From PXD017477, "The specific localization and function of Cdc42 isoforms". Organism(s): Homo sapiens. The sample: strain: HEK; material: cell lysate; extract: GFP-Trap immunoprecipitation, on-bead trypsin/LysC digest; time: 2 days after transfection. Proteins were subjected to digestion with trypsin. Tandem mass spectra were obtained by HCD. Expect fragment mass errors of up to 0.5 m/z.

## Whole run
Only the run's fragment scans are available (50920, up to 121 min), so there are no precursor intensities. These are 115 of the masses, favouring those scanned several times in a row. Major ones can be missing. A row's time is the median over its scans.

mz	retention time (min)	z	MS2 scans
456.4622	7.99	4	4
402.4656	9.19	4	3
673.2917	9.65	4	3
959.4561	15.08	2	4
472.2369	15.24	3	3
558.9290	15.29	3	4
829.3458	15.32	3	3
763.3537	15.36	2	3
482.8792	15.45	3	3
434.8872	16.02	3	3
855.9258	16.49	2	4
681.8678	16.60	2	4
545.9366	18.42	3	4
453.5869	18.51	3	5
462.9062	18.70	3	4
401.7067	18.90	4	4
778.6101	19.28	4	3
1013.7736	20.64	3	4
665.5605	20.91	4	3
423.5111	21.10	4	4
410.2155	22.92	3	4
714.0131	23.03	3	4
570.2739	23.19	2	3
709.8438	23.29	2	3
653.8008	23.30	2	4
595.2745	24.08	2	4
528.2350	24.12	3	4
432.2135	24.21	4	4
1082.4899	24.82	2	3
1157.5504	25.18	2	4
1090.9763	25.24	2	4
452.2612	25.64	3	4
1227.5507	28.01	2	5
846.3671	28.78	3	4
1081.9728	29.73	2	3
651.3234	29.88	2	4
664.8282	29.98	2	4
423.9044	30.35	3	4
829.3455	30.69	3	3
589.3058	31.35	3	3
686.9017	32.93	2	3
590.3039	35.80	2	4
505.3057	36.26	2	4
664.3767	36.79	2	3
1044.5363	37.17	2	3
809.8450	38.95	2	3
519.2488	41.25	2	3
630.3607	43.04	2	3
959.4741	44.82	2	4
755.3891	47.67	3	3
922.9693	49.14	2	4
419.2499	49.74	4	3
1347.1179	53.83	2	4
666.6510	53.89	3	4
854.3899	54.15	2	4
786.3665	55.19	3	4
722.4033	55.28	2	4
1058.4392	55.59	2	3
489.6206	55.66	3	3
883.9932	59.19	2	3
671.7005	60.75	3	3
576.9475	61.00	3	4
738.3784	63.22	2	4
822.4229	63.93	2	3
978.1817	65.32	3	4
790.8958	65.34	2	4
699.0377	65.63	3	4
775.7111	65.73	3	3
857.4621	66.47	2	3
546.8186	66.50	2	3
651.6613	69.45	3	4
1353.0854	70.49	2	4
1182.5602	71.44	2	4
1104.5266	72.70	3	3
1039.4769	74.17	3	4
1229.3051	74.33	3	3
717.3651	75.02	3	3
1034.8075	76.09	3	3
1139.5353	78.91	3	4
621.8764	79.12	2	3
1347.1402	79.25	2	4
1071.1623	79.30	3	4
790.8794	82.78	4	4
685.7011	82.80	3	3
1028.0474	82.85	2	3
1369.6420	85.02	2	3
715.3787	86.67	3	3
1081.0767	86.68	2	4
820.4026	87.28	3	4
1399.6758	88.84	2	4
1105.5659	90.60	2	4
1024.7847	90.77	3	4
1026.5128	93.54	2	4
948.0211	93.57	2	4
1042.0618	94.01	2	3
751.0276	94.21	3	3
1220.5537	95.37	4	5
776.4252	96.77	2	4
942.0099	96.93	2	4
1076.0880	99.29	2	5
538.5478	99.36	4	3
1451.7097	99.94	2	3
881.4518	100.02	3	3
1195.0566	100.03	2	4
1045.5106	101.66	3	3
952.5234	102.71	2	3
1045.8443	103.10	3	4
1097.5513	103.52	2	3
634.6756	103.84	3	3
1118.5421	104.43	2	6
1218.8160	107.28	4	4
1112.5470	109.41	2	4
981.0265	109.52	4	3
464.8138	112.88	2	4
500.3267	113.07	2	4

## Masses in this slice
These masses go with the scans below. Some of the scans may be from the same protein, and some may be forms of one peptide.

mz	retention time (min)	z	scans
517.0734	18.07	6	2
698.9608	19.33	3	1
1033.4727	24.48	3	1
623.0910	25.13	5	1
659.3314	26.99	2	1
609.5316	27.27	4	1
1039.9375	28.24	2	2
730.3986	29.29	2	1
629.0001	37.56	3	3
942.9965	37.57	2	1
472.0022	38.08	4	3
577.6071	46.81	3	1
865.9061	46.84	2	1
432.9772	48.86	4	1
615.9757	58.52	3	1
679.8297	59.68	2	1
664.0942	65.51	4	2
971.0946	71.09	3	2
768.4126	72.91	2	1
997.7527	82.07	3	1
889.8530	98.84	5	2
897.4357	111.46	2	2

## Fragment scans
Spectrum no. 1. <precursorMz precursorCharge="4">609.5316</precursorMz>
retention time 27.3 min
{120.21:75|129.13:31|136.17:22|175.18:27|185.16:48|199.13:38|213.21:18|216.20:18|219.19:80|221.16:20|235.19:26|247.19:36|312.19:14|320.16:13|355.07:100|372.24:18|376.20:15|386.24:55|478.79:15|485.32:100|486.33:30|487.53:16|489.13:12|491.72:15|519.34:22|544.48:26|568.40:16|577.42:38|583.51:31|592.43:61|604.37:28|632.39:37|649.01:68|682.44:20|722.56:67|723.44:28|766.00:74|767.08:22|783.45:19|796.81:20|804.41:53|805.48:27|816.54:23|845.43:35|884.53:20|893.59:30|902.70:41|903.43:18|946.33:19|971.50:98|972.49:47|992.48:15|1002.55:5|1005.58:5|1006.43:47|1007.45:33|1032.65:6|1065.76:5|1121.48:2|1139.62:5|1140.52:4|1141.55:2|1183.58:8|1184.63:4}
First choice: RGGDVFGDTSFLSNHGGSSGSTHR [high]
From: Cdc42 effector protein 1 (CDC42EP1, Q00587)
Peak assignments:
mz,ion
175.18,y1
312.19,y2
845.43,y9
491.72,y10 2+
1183.58,y12
592.43,y12 2+
649.01,y13 2+
722.56,y14 2+
766.00,y15 2+
816.54,y16 2+
902.70,y18 2+
136.17,b3 2+
386.24,b4
485.32,b5
632.39,b6
804.41,b8
992.48,b10
1139.62,b11
1121.48,b11-H2O
129.13,a1
604.37,a6
120.21,imm(F)
486.33,b5 isotope
805.48,b8 isotope
1184.63,y12 isotope

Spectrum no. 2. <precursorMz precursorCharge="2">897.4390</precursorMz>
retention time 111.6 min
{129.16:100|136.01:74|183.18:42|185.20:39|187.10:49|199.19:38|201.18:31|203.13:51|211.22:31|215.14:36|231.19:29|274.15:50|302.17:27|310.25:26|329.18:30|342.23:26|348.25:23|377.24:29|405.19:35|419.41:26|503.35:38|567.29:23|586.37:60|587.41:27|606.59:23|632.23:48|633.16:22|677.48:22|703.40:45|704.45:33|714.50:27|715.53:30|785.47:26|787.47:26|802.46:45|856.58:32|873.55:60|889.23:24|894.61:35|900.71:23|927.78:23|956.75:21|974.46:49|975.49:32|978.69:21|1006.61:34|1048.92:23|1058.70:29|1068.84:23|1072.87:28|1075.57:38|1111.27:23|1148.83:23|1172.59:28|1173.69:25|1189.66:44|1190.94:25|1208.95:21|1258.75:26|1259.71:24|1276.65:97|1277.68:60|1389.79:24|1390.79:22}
First choice: AVCMLSNTTAVAEAWAR [fairly high]
From: Tubulin alpha-1C chain (TUBA1C, Q9BQE3)
Peak assignments:
mz,ion
503.35,y4
632.23,y5
703.40,y6
802.46,y7
873.55,y8
974.46,y9
1075.57,y10
1189.66,y11
1276.65,y12
1389.79,y13
274.15,b3
405.19,b4
785.47,y7-NH3
1172.59,y11-NH3
377.24,a4
633.16,y5 isotope
975.49,y9 isotope
1173.69,y11-NH3 isotope
1277.68,y12 isotope
1390.79,y13 isotope

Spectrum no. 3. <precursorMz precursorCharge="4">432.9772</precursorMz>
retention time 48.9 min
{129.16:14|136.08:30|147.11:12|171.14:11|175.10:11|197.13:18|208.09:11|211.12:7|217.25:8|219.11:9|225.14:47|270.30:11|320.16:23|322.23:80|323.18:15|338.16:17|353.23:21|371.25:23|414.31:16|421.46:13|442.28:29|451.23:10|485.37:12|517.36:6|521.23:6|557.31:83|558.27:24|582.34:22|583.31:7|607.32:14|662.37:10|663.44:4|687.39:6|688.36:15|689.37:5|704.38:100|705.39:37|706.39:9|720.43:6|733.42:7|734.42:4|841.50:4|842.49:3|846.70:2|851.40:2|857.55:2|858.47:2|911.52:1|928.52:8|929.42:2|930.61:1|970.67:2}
First choice: RLTADMISHPLGDFR [high]
From: Cdc42 effector protein 1 (CDC42EP1, Q00587)
Peak assignments:
mz,ion
175.10,y1
322.23,y2
219.11,y3 2+
607.32,y5
704.38,y6
841.50,y7
421.46,y7 2+
928.52,y8
521.23,y9 2+
136.08,b2 2+
371.25,b3
442.28,b4
557.31,b5
688.36,b6
687.39,y6-NH3
353.23,b3-H2O
129.16,a1
414.31,a4
270.30,b2 or b5-H2O 2+
558.27,b5 isotope
689.37,b6 isotope
705.39,y6 isotope
929.42,y8 isotope

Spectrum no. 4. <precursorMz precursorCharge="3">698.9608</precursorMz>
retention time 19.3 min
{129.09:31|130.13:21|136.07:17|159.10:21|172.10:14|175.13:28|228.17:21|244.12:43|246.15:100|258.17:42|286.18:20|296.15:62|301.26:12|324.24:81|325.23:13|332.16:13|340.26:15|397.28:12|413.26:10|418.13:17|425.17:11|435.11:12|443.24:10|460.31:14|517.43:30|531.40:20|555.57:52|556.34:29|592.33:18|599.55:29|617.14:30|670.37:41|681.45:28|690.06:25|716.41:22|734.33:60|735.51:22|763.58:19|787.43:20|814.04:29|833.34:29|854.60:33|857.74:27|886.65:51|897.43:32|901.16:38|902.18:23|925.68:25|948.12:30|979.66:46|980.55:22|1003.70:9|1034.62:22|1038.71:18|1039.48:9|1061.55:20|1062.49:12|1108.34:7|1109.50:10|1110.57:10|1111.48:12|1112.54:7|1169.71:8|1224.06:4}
First choice: HWGAGWDGGHHYPEM[Oxidation]DAR [fairly high]
From: Cdc42 effector protein 1 (CDC42EP1, Q00587)
Peak assignments:
mz,ion
175.13,y1
246.15,y2
734.33,y6
897.43,y7
857.74,y15 2+
886.65,y16 2+
979.66,y17 2+
324.24,b2
1061.55,b10
531.40,b10 2+
681.45,b12 2+
925.68,b16 2+
228.17,y2-H2O
716.41,y6-H2O
296.15,a2
136.07,imm(Y)
159.10,imm(W)
735.51,y6 isotope
1062.49,b10 isotope

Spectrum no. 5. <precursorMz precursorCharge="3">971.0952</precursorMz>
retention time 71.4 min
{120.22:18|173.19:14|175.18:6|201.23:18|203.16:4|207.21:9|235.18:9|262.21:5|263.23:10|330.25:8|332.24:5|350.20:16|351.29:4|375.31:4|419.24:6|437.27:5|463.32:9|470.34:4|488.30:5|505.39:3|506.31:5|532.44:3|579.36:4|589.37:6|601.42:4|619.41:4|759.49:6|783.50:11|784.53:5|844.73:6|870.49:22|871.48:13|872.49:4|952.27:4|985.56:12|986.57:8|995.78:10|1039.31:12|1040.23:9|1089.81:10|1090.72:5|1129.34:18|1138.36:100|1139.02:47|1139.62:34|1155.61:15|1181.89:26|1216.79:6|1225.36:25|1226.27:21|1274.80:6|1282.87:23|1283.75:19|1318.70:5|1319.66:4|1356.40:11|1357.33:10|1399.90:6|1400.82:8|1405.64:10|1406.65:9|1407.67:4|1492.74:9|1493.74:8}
First choice: LSFDSSPTSSTDGHSSYGLDSGFCTISR [fairly high]
From: Cdc42 effector protein 1 (CDC42EP1, Q00587)
Peak assignments:
mz,ion
175.18,y1
262.21,y2
375.31,y3
579.36,y5
783.50,y7
870.49,y8
985.56,y9
1155.61,y11
1318.70,y12
1405.64,y13
1492.74,y14
601.42,y17 3+
952.27,y18 2+
995.78,y19 2+
1039.31,y20 2+
1089.81,y21 2+
1138.36,y22 2+
1181.89,y23 2+
1225.36,y24 2+
1282.87,y25 2+
1356.40,y26 2+
1399.90,y27 2+
201.23,b2
463.32,b4
330.25,b3-H2O
532.44,b5-H2O
619.41,b6-H2O
173.19,a2
120.22,imm(F)
784.53,y7 isotope
871.48,y8 isotope
986.57,y9 isotope
1319.66,y12 isotope
1406.65,y13 isotope
1493.74,y14 isotope

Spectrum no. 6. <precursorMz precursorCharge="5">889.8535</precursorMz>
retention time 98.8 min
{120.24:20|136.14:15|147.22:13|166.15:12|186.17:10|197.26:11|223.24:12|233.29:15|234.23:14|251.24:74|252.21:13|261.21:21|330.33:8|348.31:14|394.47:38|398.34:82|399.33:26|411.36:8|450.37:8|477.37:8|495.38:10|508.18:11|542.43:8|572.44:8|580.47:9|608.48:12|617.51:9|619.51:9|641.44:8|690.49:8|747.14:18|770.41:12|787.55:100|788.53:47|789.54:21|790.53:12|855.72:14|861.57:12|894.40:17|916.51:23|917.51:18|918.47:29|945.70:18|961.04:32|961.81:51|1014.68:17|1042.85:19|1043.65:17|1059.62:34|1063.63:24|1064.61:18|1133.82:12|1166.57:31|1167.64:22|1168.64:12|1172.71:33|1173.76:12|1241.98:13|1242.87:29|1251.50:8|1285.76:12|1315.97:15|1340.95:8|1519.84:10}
First choice: IHFPLATYAPVISAEKAYHEQLTVAEITNACFEPANQMVK [fairly high]
From: Tubulin alpha-1C chain (TUBA1C, Q9BQE3)
Peak assignments:
mz,ion
147.22,y1
690.49,y6
787.55,y7
394.47,y7 2+
916.51,y8
1063.63,y9
1166.57,y10
251.24,b2
398.34,b3
495.38,b4
608.48,b5
1014.68,b9
508.18,b9 2+
747.14,b20 3+
1340.95,b24 2+
894.40,b24 3+
961.04,b26 3+
770.41,y7-NH3
233.29,b2-H2O
477.37,b4-H2O
223.24,a2
580.47,a5
619.51,y5 or y11 2+
120.24,imm(F)
136.14,imm(Y)
399.33,b3 isotope
788.53,y7 isotope
1064.61,y9 isotope
1167.64,y10 isotope

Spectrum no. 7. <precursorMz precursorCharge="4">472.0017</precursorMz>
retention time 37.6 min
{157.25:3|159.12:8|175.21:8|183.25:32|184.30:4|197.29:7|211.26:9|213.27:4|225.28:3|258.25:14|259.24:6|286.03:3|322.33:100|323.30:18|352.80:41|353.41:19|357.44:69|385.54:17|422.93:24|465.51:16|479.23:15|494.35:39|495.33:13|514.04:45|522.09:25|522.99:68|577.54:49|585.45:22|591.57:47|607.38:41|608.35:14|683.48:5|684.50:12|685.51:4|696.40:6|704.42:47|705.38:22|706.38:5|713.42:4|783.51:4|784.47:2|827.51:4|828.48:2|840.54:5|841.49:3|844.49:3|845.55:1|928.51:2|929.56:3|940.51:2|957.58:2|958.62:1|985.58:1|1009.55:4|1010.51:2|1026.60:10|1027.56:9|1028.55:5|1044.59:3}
Compared with scan 3, this peptide measures about 156.10 Da heavier. The peaks in common include scan 3's y1, y2, y5, y6 and y8. Moved by the same mass: that scan's b5 to 713.42 (b6 here), b6 to 844.49 (b7 here).
First choice: RRLTADMISHPLGDFR [high]
From: Cdc42 effector protein 1 (CDC42EP1, Q00587)
Peak assignments:
mz,ion
175.21,y1
322.33,y2
494.35,y4
607.38,y5
704.42,y6
352.80,y6 2+
928.51,y8
713.42,b6
357.44,b6 2+
844.49,b7
422.93,b7 2+
957.58,b8
479.23,b8 2+
1044.59,b9
522.99,b9 2+
591.57,b10 2+
827.51,b7-NH3
1026.60,b9-H2O
514.04,b9-H2O 2+
495.33,y4 isotope
608.35,y5 isotope
705.38,y6 isotope
828.48,b7-NH3 isotope
845.55,b7 isotope
958.62,b8 isotope

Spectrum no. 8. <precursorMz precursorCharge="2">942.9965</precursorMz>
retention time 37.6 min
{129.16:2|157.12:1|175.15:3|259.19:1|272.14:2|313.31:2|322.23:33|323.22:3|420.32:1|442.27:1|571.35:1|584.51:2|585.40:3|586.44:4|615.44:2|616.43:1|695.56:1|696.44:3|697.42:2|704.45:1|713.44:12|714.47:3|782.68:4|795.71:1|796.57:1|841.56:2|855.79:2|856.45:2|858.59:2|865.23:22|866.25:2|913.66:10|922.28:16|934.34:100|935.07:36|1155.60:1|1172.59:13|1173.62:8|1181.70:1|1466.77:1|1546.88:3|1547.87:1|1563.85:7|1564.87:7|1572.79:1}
The same neutral mass as scan 7, at another charge and at about the same time. Shared peaks include scan 7's b6, y1, y2 and y6.
First choice: RRLTADMISHPLGDFR [high]
From: Cdc42 effector protein 1 (CDC42EP1, Q00587)
Peak assignments:
mz,ion
175.15,y1
322.23,y2
704.45,y6
841.56,y7
1172.59,y10
865.23,y15 2+
713.44,b6
1181.70,b10
1563.85,b14
782.68,b14 2+
157.12,y1-H2O
696.44,b6-NH3
1546.88,b14-NH3
129.16,a1
934.34,prec-H2O 2+
714.47,b6 isotope
1173.62,y10 isotope
1547.87,b14-NH3 isotope
1564.87,b14 isotope

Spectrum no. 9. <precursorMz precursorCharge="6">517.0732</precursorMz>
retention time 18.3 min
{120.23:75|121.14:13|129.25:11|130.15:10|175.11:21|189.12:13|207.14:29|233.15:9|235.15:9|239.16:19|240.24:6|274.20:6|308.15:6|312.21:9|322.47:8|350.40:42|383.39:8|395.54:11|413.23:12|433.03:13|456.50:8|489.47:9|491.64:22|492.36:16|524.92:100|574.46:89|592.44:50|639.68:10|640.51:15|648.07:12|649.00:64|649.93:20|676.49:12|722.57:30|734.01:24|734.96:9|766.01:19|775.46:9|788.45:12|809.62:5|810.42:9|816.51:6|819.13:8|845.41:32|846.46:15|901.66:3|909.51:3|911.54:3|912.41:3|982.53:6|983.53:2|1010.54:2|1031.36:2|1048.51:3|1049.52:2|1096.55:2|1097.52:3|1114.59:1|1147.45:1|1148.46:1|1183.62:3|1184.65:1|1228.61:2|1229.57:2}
Compared with scan 1, this peptide measures about 662.30 Da heavier. Recurring here: scan 1's y1, y2, y9, y12, y12 2+, y13 2+, y15 2+ and y16 2+. Moved by the same mass: that scan's b4 to 1048.51 (b10 here).
First choice: HTMHVGRGGDVFGDTSFLSNHGGSSGSTHR [high]
From: Cdc42 effector protein 1 (CDC42EP1, Q00587)
Peak assignments:
mz,ion
175.11,y1
312.21,y2
413.23,y3
207.14,y3 2+
788.45,y8
845.41,y9
982.53,y10
1096.55,y11
1183.62,y12
592.44,y12 2+
649.00,y13 2+
766.01,y15 2+
816.51,y16 2+
239.16,b2
1048.51,b10
524.92,b10 2+
574.46,b11 2+
648.07,b12 2+
676.49,b13 2+
734.01,b14 2+
901.66,b17 2+
775.46,b15-H2O 2+
722.57,y14 2+ or y21 3+
819.13,b16-H2O 2+ or b24 3+
846.46,y9 isotope
983.53,y10 isotope
1049.52,b10 isotope
1184.65,y12 isotope

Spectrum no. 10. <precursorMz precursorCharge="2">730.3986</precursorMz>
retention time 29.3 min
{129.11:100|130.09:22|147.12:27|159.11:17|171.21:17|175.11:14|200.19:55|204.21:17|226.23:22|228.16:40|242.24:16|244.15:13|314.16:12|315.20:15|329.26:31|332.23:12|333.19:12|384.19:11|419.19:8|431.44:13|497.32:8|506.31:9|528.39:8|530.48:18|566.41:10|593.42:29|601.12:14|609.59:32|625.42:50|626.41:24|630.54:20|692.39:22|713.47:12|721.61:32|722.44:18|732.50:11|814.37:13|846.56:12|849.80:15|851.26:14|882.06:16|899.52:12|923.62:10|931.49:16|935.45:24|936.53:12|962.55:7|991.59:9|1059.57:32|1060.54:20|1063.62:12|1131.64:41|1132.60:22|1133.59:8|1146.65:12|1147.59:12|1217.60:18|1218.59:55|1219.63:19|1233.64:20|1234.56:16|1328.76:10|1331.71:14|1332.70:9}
First choice: KLSPVGWVSSSQGK [high]
From: Cdc42 effector protein 1 (CDC42EP1, Q00587)
Peak assignments:
mz,ion
147.12,y1
204.21,y2
332.23,y3
419.19,y4
506.31,y5
593.42,y6
692.39,y7
935.45,y9
1131.64,y11
566.41,y11 2+
1218.59,y12
609.59,y12 2+
1331.71,y13
242.24,b2
329.26,b3
129.11,y1-H2O
314.16,y3-H2O
315.20,y3-NH3
497.32,a5
721.61,prec-H2O 2+
159.11,imm(W)
1132.60,y11 isotope
1219.63,y12 isotope
1332.70,y13 isotope

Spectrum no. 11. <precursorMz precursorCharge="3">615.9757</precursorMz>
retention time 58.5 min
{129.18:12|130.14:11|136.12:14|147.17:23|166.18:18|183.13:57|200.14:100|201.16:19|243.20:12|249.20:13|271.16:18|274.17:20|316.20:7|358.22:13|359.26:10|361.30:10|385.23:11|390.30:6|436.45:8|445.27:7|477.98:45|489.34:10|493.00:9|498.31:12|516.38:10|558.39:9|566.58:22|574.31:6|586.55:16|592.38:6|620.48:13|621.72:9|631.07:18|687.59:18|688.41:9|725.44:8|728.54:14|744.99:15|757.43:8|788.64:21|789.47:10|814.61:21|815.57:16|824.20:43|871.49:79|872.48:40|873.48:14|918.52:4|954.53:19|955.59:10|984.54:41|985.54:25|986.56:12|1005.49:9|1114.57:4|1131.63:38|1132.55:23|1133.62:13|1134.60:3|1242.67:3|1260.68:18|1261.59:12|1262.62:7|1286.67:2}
First choice: NRSSEGPSSPSGKLMSPK [high]
From: B-lymphocyte antigen CD19 (CD19, P15391)
Peak assignments:
mz,ion
147.17,y1
166.18,y3 2+
516.38,y10 2+
744.99,y15 2+
788.64,y16 2+
271.16,b2
136.12,b2 2+
358.22,b3
574.31,b5
316.20,b6 2+
728.54,b7
129.18,y1-H2O
558.39,y5-NH3
243.20,a2

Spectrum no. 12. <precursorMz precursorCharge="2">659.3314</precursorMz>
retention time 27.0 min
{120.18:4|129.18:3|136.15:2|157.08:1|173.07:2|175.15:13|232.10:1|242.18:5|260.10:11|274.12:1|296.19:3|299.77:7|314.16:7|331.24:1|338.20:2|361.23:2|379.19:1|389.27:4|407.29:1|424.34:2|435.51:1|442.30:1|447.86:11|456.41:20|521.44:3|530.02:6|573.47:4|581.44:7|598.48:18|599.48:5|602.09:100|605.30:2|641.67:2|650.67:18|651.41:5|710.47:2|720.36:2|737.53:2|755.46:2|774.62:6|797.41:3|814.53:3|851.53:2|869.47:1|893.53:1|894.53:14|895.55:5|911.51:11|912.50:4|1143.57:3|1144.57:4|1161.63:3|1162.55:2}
First choice: DGSFPSEPGLRR [high]
From: Cdc42 effector protein 1 (CDC42EP1, Q00587)
Peak assignments:
mz,ion
175.15,y1
331.24,y2
598.48,y5
814.53,y7
911.51,y8
456.41,y8 2+
530.02,y9 2+
573.47,y10 2+
602.09,y11 2+
173.07,b2
260.10,b3
720.36,b7
1143.57,b11
157.08,y1-H2O
314.16,y2-NH3
581.44,y5-NH3
710.47,y6-NH3
797.41,y7-NH3
893.53,y8-H2O
894.53,y8-NH3
242.18,b3-H2O
389.27,b4-H2O
232.10,a3
650.67,prec-H2O 2+
120.18,imm(F)
599.48,y5 isotope
895.55,y8-NH3 isotope
912.50,y8 isotope

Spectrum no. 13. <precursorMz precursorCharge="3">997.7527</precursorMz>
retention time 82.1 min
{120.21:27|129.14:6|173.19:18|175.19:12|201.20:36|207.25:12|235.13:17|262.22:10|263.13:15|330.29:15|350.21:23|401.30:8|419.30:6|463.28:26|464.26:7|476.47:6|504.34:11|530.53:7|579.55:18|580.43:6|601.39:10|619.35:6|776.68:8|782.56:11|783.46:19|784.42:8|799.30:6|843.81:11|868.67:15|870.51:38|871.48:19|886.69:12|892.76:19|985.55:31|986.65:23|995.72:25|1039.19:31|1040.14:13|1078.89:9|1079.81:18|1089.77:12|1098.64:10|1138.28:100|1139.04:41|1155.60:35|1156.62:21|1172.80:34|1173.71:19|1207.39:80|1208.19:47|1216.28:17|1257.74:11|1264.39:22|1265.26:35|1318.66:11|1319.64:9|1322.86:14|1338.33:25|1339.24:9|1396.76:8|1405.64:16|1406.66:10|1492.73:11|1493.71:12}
Relative to scan 5, the neutral mass is about 79.97 Da heavier. The peaks in common include that scan's y12, y13, y14, y17 3+, y19 2+, y20 2+, y21 2+ and y22 2+. Shifted by that mass, divided by the ion's charge: scan 5's y24 2+ to 1265.26, y25 2+ to 1322.86.
First choice: LSFDSS[+79.9663]PTSSTDGHSSYGLDSGFCTISR [medium] or LSFDS[+79.9663]SPTSSTDGHSSYGLDSGFCTISR [very low]
These differ only in where the modification sits.
From: Cdc42 effector protein 1 (CDC42EP1, Q00587), if the peptide is right
Peak assignments for the first candidate:
mz,ion
175.19,y1
262.22,y2
476.47,y4
783.46,y7
870.51,y8
985.55,y9
1098.64,y10
1155.60,y11
1318.66,y12
1405.64,y13
1492.73,y14
601.39,y17 3+
995.72,y19 2+
1039.19,y20 2+
1089.77,y21 2+
1138.28,y22 2+
1265.26,y24 2+
1322.86,y25 2+
201.20,b2
463.28,b4
1207.39,b23 2+
1172.80,y23-H3PO4 2+
1216.28,y24-H3PO4 2+
330.29,b3-H2O
619.35,b6-H3PO4
173.19,a2
843.81,y16 2+ or y24 3+
120.21,imm(F)
464.26,b4 isotope
784.42,y7 isotope
871.48,y8 isotope
986.65,y9 isotope
1156.62,y11 isotope
1319.64,y12 isotope
1406.66,y13 isotope
1493.71,y14 isotope

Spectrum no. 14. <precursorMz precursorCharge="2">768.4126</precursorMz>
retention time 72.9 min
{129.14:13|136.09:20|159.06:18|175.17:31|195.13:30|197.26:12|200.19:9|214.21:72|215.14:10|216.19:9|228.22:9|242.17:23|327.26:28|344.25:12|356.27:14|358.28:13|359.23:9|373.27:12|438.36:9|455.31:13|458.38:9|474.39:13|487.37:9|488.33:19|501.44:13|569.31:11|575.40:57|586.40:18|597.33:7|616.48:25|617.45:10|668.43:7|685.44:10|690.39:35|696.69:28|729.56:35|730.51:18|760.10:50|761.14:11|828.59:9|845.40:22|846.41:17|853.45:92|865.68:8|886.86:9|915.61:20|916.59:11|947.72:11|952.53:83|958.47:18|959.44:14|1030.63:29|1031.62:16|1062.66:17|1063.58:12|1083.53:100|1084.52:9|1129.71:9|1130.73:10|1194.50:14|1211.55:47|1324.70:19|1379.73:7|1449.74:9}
First choice: RAVMQVFTEWLR [high]
From: Integrator complex assembly factor BRAT1 (BRAT1, Q6PJG6)
Peak assignments:
mz,ion
175.17,y1
474.39,y3
1379.73,y11
690.39,y11 2+
228.22,b2
327.26,b3
458.38,b4
586.40,b5
685.44,b6
1062.66,b9
569.31,b5-NH3
668.43,b6-NH3
915.61,b8-H2O
129.14,a1
200.19,a2
159.06,imm(W)
916.59,b8-H2O isotope
1063.58,b9 isotope

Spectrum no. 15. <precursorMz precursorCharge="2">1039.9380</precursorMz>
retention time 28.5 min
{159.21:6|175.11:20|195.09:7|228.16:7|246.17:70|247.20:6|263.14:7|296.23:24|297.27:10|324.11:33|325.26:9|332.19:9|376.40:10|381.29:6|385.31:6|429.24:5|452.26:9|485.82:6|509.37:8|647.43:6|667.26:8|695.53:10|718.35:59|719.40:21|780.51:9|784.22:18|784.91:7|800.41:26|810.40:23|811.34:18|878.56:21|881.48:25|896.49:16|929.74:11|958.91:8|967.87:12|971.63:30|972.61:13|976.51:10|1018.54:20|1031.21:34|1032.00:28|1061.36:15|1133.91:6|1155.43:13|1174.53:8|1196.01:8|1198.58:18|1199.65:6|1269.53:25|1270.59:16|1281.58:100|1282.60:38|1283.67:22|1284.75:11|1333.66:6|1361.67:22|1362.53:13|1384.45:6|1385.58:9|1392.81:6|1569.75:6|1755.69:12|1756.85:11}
Compared with scan 4, the neutral mass is about 16.00 Da lighter. Shared peaks include that scan's b2, b10, y1 and y2. Moved by the same mass, divided by the ion's charge: that scan's y6 to 718.35, y7 to 881.48, y16 2+ to 878.56, y17 2+ to 971.63.
First choice: HWGAGWDGGHHYPEMDAR [high]
From: Cdc42 effector protein 1 (CDC42EP1, Q00587)
Peak assignments:
mz,ion
175.11,y1
246.17,y2
718.35,y6
881.48,y7
1018.54,y8
1155.43,y9
1269.53,y11
1384.45,y12
1755.69,y16
878.56,y16 2+
971.63,y17 2+
324.11,b2
381.29,b3
452.26,b4
509.37,b5
695.53,b6
810.40,b7
1061.36,b10
1198.58,b11
1361.67,b12
228.16,y2-H2O
1569.75,b14-H2O
296.23,a2
667.26,a6
896.49,a9
1333.66,a12
1031.21,prec-H2O 2+
159.21,imm(W)
719.40,y6 isotope
1199.65,b11 isotope
1270.59,y11 isotope
1362.53,b12 isotope
1756.85,y16 isotope

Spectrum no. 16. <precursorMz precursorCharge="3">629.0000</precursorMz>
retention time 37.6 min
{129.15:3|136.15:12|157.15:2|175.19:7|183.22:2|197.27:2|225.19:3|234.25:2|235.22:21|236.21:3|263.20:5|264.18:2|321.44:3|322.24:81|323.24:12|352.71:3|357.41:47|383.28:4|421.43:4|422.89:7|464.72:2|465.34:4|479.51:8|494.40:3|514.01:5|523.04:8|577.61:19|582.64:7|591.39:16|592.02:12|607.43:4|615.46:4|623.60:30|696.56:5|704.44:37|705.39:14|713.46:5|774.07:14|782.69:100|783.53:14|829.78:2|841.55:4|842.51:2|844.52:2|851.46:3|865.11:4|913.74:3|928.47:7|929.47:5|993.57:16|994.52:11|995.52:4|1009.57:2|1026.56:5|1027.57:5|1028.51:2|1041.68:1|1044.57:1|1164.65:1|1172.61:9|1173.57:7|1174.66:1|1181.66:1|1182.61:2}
Same neutral mass as scan 8, at another charge and at about the same time. Recurring here: scan 8's b10, b14 2+, y1, y2, y6, y7, y10 and y15 2+.
First choice: RRLTADMISHPLGDFR [high]
From: Cdc42 effector protein 1 (CDC42EP1, Q00587)
Peak assignments:
mz,ion
175.19,y1
322.24,y2
494.40,y4
607.43,y5
704.44,y6
352.71,y6 2+
841.55,y7
928.47,y8
1041.68,y9
1172.61,y10
865.11,y15 2+
713.46,b6
357.41,b6 2+
844.52,b7
422.89,b7 2+
479.51,b8 2+
1044.57,b9
523.04,b9 2+
1181.66,b10
591.39,b10 2+
782.69,b14 2+
1026.56,b9-H2O
1027.57,b9-NH3
129.15,a1
705.39,y6 isotope
842.51,y7 isotope
929.47,y8 isotope
1028.51,b9-NH3 isotope
1173.57,y10 isotope

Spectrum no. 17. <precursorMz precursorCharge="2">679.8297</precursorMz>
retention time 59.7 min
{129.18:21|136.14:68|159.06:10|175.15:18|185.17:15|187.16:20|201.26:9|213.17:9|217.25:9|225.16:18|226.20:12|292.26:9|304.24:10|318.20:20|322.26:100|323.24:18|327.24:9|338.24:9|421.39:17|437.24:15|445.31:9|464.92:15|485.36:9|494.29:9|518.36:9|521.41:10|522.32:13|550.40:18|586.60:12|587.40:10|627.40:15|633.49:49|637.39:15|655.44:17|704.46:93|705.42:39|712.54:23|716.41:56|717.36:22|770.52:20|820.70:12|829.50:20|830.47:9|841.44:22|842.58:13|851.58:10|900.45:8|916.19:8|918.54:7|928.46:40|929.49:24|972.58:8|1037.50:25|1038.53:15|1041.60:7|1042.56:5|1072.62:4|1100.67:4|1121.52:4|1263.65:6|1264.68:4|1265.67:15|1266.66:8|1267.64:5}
Relative to scan 3, the neutral mass is about 370.23 Da lighter. The peaks in common include scan 3's y1, y2, y6, y7, y7 2+, y8 and y9 2+. Moved by the same mass: scan 3's b5 to 187.16 (b2 here), b6 to 318.20 (b3 here).
First choice: ADMISHPLGDFR [high]
From: Cdc42 effector protein 1 (CDC42EP1, Q00587)
Peak assignments:
mz,ion
175.15,y1
322.26,y2
437.24,y3
494.29,y4
704.46,y6
841.44,y7
421.39,y7 2+
928.46,y8
464.92,y8 2+
1041.60,y9
521.41,y9 2+
187.16,b2
318.20,b3
518.36,b5
655.44,b6
1037.50,b10
304.24,y2-H2O
637.39,b6-H2O
159.06,a2
627.40,a6
705.42,y6 isotope
842.58,y7 isotope
929.49,y8 isotope
1038.53,b10 isotope
1042.56,y9 isotope

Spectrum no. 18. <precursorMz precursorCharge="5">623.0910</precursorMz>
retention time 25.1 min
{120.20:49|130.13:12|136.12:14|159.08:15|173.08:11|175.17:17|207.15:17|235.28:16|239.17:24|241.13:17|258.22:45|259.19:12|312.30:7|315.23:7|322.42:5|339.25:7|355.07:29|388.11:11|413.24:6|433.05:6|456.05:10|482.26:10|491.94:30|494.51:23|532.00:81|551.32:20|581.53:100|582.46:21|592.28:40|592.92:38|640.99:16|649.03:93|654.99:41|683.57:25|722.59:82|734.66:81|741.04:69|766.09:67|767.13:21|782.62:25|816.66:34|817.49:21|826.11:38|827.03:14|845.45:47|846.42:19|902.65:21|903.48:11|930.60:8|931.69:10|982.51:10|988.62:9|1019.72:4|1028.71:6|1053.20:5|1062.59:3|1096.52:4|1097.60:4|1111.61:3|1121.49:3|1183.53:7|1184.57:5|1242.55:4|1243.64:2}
Relative to scan 9, the neutral mass is about 14.02 Da heavier. Shared peaks include that scan's y9, y10, y11, y12, y12 2+, y13 2+, y15 2+ and y16 2+. Moved by the same mass, divided by the ion's charge: that scan's b10 to 1062.59, b10 2+ to 532.00, b11 2+ to 581.53, b12 2+ to 654.99, b13 2+ to 683.57.
First choice: HTMHVGR[Methyl]GGDVFGDTSFLSNHGGSSGSTHR [medium]
From: Cdc42 effector protein 1 (CDC42EP1, Q00587), if the peptide is right
Peak assignments:
mz,ion
175.17,y1
312.30,y2
413.24,y3
207.15,y3 2+
845.45,y9
982.51,y10
491.94,y10 2+
1096.52,y11
1183.53,y12
592.28,y12 2+
649.03,y13 2+
766.09,y15 2+
816.66,y16 2+
902.65,y18 2+
1111.61,y22 2+
239.17,b2
1062.59,b10
532.00,b10 2+
581.53,b11 2+
654.99,b12 2+
683.57,b13 2+
741.04,b14 2+
482.26,y4-H2O
782.62,b15-H2O 2+
826.11,b16-H2O 2+
722.59,y21 3+ or y14 2+
120.20,imm(F)
846.42,y9 isotope
1184.57,y12 isotope

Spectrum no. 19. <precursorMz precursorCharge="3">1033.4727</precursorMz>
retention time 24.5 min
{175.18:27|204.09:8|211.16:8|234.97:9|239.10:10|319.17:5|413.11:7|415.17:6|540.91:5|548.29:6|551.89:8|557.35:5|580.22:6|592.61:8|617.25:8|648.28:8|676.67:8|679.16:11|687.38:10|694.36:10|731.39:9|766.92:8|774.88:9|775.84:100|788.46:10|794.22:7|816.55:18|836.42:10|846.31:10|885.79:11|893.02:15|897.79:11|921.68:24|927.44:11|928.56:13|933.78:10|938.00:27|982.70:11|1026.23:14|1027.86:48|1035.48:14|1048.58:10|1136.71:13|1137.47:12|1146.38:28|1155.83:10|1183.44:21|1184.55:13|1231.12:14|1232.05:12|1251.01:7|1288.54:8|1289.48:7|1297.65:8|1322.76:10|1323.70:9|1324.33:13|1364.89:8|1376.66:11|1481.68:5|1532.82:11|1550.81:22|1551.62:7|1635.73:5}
First choice: HTMHVGRGGDVFGDTSFLSNHGGSSGSTHR with an M+1 precursor [low] or HTMHVGRGGDVFGDTSFLSN[Deamidated]HGGSSGSTHR [very low]
Deamidation and a 13C precursor both add about 1 Da.
From: Cdc42 effector protein 1 (CDC42EP1, Q00587), if the peptide is right
Peak assignments for the first candidate:
mz,ion
175.18,y1
413.11,y3
557.35,y5
731.39,y7
788.46,y8
982.70,y10
1183.44,y12
592.61,y12 2+
816.55,y16 2+
1364.89,y27 2+
239.10,b2
1048.58,b10
676.67,b13 2+
1155.83,b22 2+
211.16,a2
775.84,b15-H2O 2+ or b15-NH3 2+
1184.55,y12 isotope

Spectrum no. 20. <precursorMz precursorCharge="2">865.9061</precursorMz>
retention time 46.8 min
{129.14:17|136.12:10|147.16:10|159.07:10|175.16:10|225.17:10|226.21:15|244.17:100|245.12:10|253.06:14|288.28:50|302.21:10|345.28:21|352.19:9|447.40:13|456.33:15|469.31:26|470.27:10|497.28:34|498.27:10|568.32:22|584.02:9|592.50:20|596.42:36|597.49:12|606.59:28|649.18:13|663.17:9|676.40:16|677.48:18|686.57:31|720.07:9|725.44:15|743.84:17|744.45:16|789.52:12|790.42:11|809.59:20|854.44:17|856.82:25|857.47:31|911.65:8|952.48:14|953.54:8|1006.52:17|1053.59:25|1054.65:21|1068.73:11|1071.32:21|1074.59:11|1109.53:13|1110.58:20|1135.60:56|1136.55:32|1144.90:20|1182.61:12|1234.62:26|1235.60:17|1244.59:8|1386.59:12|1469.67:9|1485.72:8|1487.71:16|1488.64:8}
First choice: IMDHVEESLCSAATPK [fairly high]
From: Integrator complex assembly factor BRAT1 (BRAT1, Q6PJG6)
Peak assignments:
mz,ion
147.16,y1
244.17,y2
345.28,y3
677.48,y7
1006.52,y10
1135.60,y11
1234.62,y12
686.57,y13 2+
743.84,y14 2+
809.59,y15 2+
497.28,b4
596.42,b5
725.44,b6
854.44,b7
1244.59,b11
1386.59,b13
1487.71,b14
129.14,y1-H2O
226.21,y2-H2O
469.31,a4 or y5-H2O
568.32,a5 or y11 2+
1469.67,b14-H2O or y14-NH3
856.82,prec-H2O 2+
498.27,b4 isotope
597.49,b5 isotope
1136.55,y11 isotope
1235.60,y12 isotope
1488.64,b14 isotope

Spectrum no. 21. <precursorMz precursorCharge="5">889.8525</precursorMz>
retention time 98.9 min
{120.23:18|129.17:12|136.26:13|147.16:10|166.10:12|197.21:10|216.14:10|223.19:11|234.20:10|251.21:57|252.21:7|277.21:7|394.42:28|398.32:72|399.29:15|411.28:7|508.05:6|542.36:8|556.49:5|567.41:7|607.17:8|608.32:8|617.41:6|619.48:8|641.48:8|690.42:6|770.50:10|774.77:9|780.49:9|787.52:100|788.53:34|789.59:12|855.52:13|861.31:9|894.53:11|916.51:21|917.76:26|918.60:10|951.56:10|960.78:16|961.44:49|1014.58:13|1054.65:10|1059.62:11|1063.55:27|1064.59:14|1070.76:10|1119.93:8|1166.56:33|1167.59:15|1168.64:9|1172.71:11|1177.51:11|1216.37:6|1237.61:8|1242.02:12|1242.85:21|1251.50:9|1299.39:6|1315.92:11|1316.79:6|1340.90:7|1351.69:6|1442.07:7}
The same precursor as scan 6 and at about the same time. The peaks in common include scan 6's b24 3+, y1, y6, y7, y7 2+, y8, y9 and y10.
First choice: IHFPLATYAPVISAEKAYHEQLTVAEITNACFEPANQMVK [fairly high]
From: Tubulin alpha-1C chain (TUBA1C, Q9BQE3)
Peak assignments:
mz,ion
147.16,y1
690.42,y6
787.52,y7
394.42,y7 2+
916.51,y8
1063.55,y9
1166.56,y10
1237.61,y11
1351.69,y12
251.21,b2
398.32,b3
780.49,b7
1014.58,b9
508.05,b9 2+
556.49,b10 2+
1340.90,b24 2+
894.53,b24 3+
1177.51,b32 3+
129.17,y1-H2O
770.50,y7-NH3
223.19,a2
619.48,y5 or y11 2+
861.31,b23 3+ or b16-H2O 2+
120.23,imm(F)
136.26,imm(Y)
399.29,b3 isotope
788.53,y7 isotope
1064.59,y9 isotope
1167.59,y10 isotope

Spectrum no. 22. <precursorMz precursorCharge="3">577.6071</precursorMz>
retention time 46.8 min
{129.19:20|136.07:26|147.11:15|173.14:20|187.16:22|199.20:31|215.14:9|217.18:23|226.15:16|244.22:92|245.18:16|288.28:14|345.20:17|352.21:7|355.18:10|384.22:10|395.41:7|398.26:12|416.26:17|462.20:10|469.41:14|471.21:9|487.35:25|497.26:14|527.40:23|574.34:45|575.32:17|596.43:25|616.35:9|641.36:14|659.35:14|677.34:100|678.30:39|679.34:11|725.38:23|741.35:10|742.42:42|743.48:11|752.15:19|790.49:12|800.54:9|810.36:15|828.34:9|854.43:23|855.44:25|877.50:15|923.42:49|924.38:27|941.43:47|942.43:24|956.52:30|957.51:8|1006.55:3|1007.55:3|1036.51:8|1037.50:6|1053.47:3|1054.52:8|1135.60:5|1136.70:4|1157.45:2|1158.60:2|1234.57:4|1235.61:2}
Same neutral mass as scan 20, in a different charge state and at about the same time. Shared peaks include that scan's b7, y1, y2, y3, y7, y10, y11 and y12.
First choice: IMDHVEESLCSAATPK [fairly high]
From: Integrator complex assembly factor BRAT1 (BRAT1, Q6PJG6)
Peak assignments:
mz,ion
147.11,y1
244.22,y2
345.20,y3
173.14,y3 2+
416.26,y4
487.35,y5
574.34,y6
677.34,y7
790.49,y8
877.50,y9
1006.55,y10
1135.60,y11
1234.57,y12
497.26,b4
596.43,b5
725.38,b6
854.43,b7
941.43,b8
471.21,b8 2+
1054.52,b9
1157.45,b10
129.19,y1-H2O
226.15,y2-H2O
398.26,y4-H2O
659.35,y7-H2O
800.54,y15-H2O 2+
923.42,b8-H2O
462.20,b8-H2O 2+
1036.51,b9-H2O
217.18,a2
575.32,y6 isotope
678.30,y7 isotope
924.38,b8-H2O isotope
942.43,b8 isotope
1037.50,b9-H2O isotope
1136.70,y11 isotope
1235.61,y12 isotope

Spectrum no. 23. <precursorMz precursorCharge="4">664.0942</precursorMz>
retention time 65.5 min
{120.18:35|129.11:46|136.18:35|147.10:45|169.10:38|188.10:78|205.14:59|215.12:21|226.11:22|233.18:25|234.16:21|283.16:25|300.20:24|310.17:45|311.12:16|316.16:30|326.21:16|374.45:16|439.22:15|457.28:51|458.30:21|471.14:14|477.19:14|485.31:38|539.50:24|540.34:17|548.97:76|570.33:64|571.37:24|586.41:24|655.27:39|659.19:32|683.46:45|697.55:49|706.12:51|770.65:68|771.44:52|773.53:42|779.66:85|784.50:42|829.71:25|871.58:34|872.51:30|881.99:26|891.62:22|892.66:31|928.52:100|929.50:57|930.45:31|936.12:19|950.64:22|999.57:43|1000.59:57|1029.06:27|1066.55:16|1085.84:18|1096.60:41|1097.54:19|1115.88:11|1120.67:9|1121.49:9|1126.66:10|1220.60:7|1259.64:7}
First choice: NGQNAAVVHRFESFPAGSTLIFYK [high]
From: Torsin-1A-interacting protein 1 (TOR1AIP1, Q5JTV8)
Peak assignments:
mz,ion
147.10,y1
310.17,y2
457.28,y3
570.33,y4
683.46,y5
784.50,y6
871.58,y7
928.52,y8
999.57,y9
1096.60,y10
548.97,y10 2+
881.99,y15 2+
950.64,y16 2+
1120.67,y20 2+
300.20,b3
485.31,b5
655.27,b7
706.12,b13 2+
471.14,b13 3+
779.66,b14 2+
129.11,y1-H2O
439.22,y3-H2O
283.16,b3-NH3
120.18,imm(F)
136.18,imm(Y)
458.30,y3 isotope
571.37,y4 isotope
929.50,y8 isotope
1097.54,y10 isotope

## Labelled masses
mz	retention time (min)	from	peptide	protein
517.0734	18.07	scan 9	HTMHVGRGGDVFGDTSFLSNHGGSSGSTHR	CDC42EP1
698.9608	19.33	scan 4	HWGAGWDGGHHYPEM[Oxidation]DAR	CDC42EP1
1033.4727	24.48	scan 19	HTMHVGRGGDVFGDTSFLSNHGGSSGSTHR with an M+1 precursor (only a guess)	CDC42EP1, if the peptide is right
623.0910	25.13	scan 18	HTMHVGR[Methyl]GGDVFGDTSFLSNHGGSSGSTHR (uncertain)	CDC42EP1, if the peptide is right
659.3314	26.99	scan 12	DGSFPSEPGLRR	CDC42EP1
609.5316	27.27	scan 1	RGGDVFGDTSFLSNHGGSSGSTHR	CDC42EP1
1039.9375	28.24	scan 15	HWGAGWDGGHHYPEMDAR	CDC42EP1
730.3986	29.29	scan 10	KLSPVGWVSSSQGK	CDC42EP1
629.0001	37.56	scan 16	RRLTADMISHPLGDFR	CDC42EP1
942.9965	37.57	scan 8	RRLTADMISHPLGDFR	CDC42EP1
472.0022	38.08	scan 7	RRLTADMISHPLGDFR	CDC42EP1
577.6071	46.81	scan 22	IMDHVEESLCSAATPK	BRAT1
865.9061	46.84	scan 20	IMDHVEESLCSAATPK	BRAT1
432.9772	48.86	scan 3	RLTADMISHPLGDFR	CDC42EP1
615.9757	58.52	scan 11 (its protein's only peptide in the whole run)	NRSSEGPSSPSGKLMSPK	CD19 (rests on one peptide)
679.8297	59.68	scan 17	ADMISHPLGDFR	CDC42EP1
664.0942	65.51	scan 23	NGQNAAVVHRFESFPAGSTLIFYK	TOR1AIP1
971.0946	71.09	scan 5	LSFDSSPTSSTDGHSSYGLDSGFCTISR	CDC42EP1
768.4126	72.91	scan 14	RAVMQVFTEWLR	BRAT1
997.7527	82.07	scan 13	LSFDSS[+79.9663]PTSSTDGHSSYGLDSGFCTISR (uncertain)	CDC42EP1, if the peptide is right
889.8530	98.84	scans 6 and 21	IHFPLATYAPVISAEKAYHEQLTVAEITNACFEPANQMVK	TUBA1C
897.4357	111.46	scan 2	AVCMLSNTTAVAEAWAR	TUBA1C

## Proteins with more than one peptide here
- Scans 1, 3, 4, 5, 7, 8, 9, 10, 12, 15, 16 and 17: 9 peptides of Cdc42 effector protein 1 (CDC42EP1, Q00587). These scans cover residues 17-76, 138-165, 178-189 and 320-337 of its 391 residues. Scans 13, 18 and 19 may belong here too.
- Scans 2, 6 and 21: 2 peptides of Tubulin alpha-1C chain (TUBA1C, Q9BQE3). These scans cover residues 265-304 and 374-390 of its 449 residues.
- Scans 14, 20 and 22: 2 peptides of Integrator complex assembly factor BRAT1 (BRAT1, Q6PJG6). These scans cover residues 198-213 and 610-621 of its 821 residues.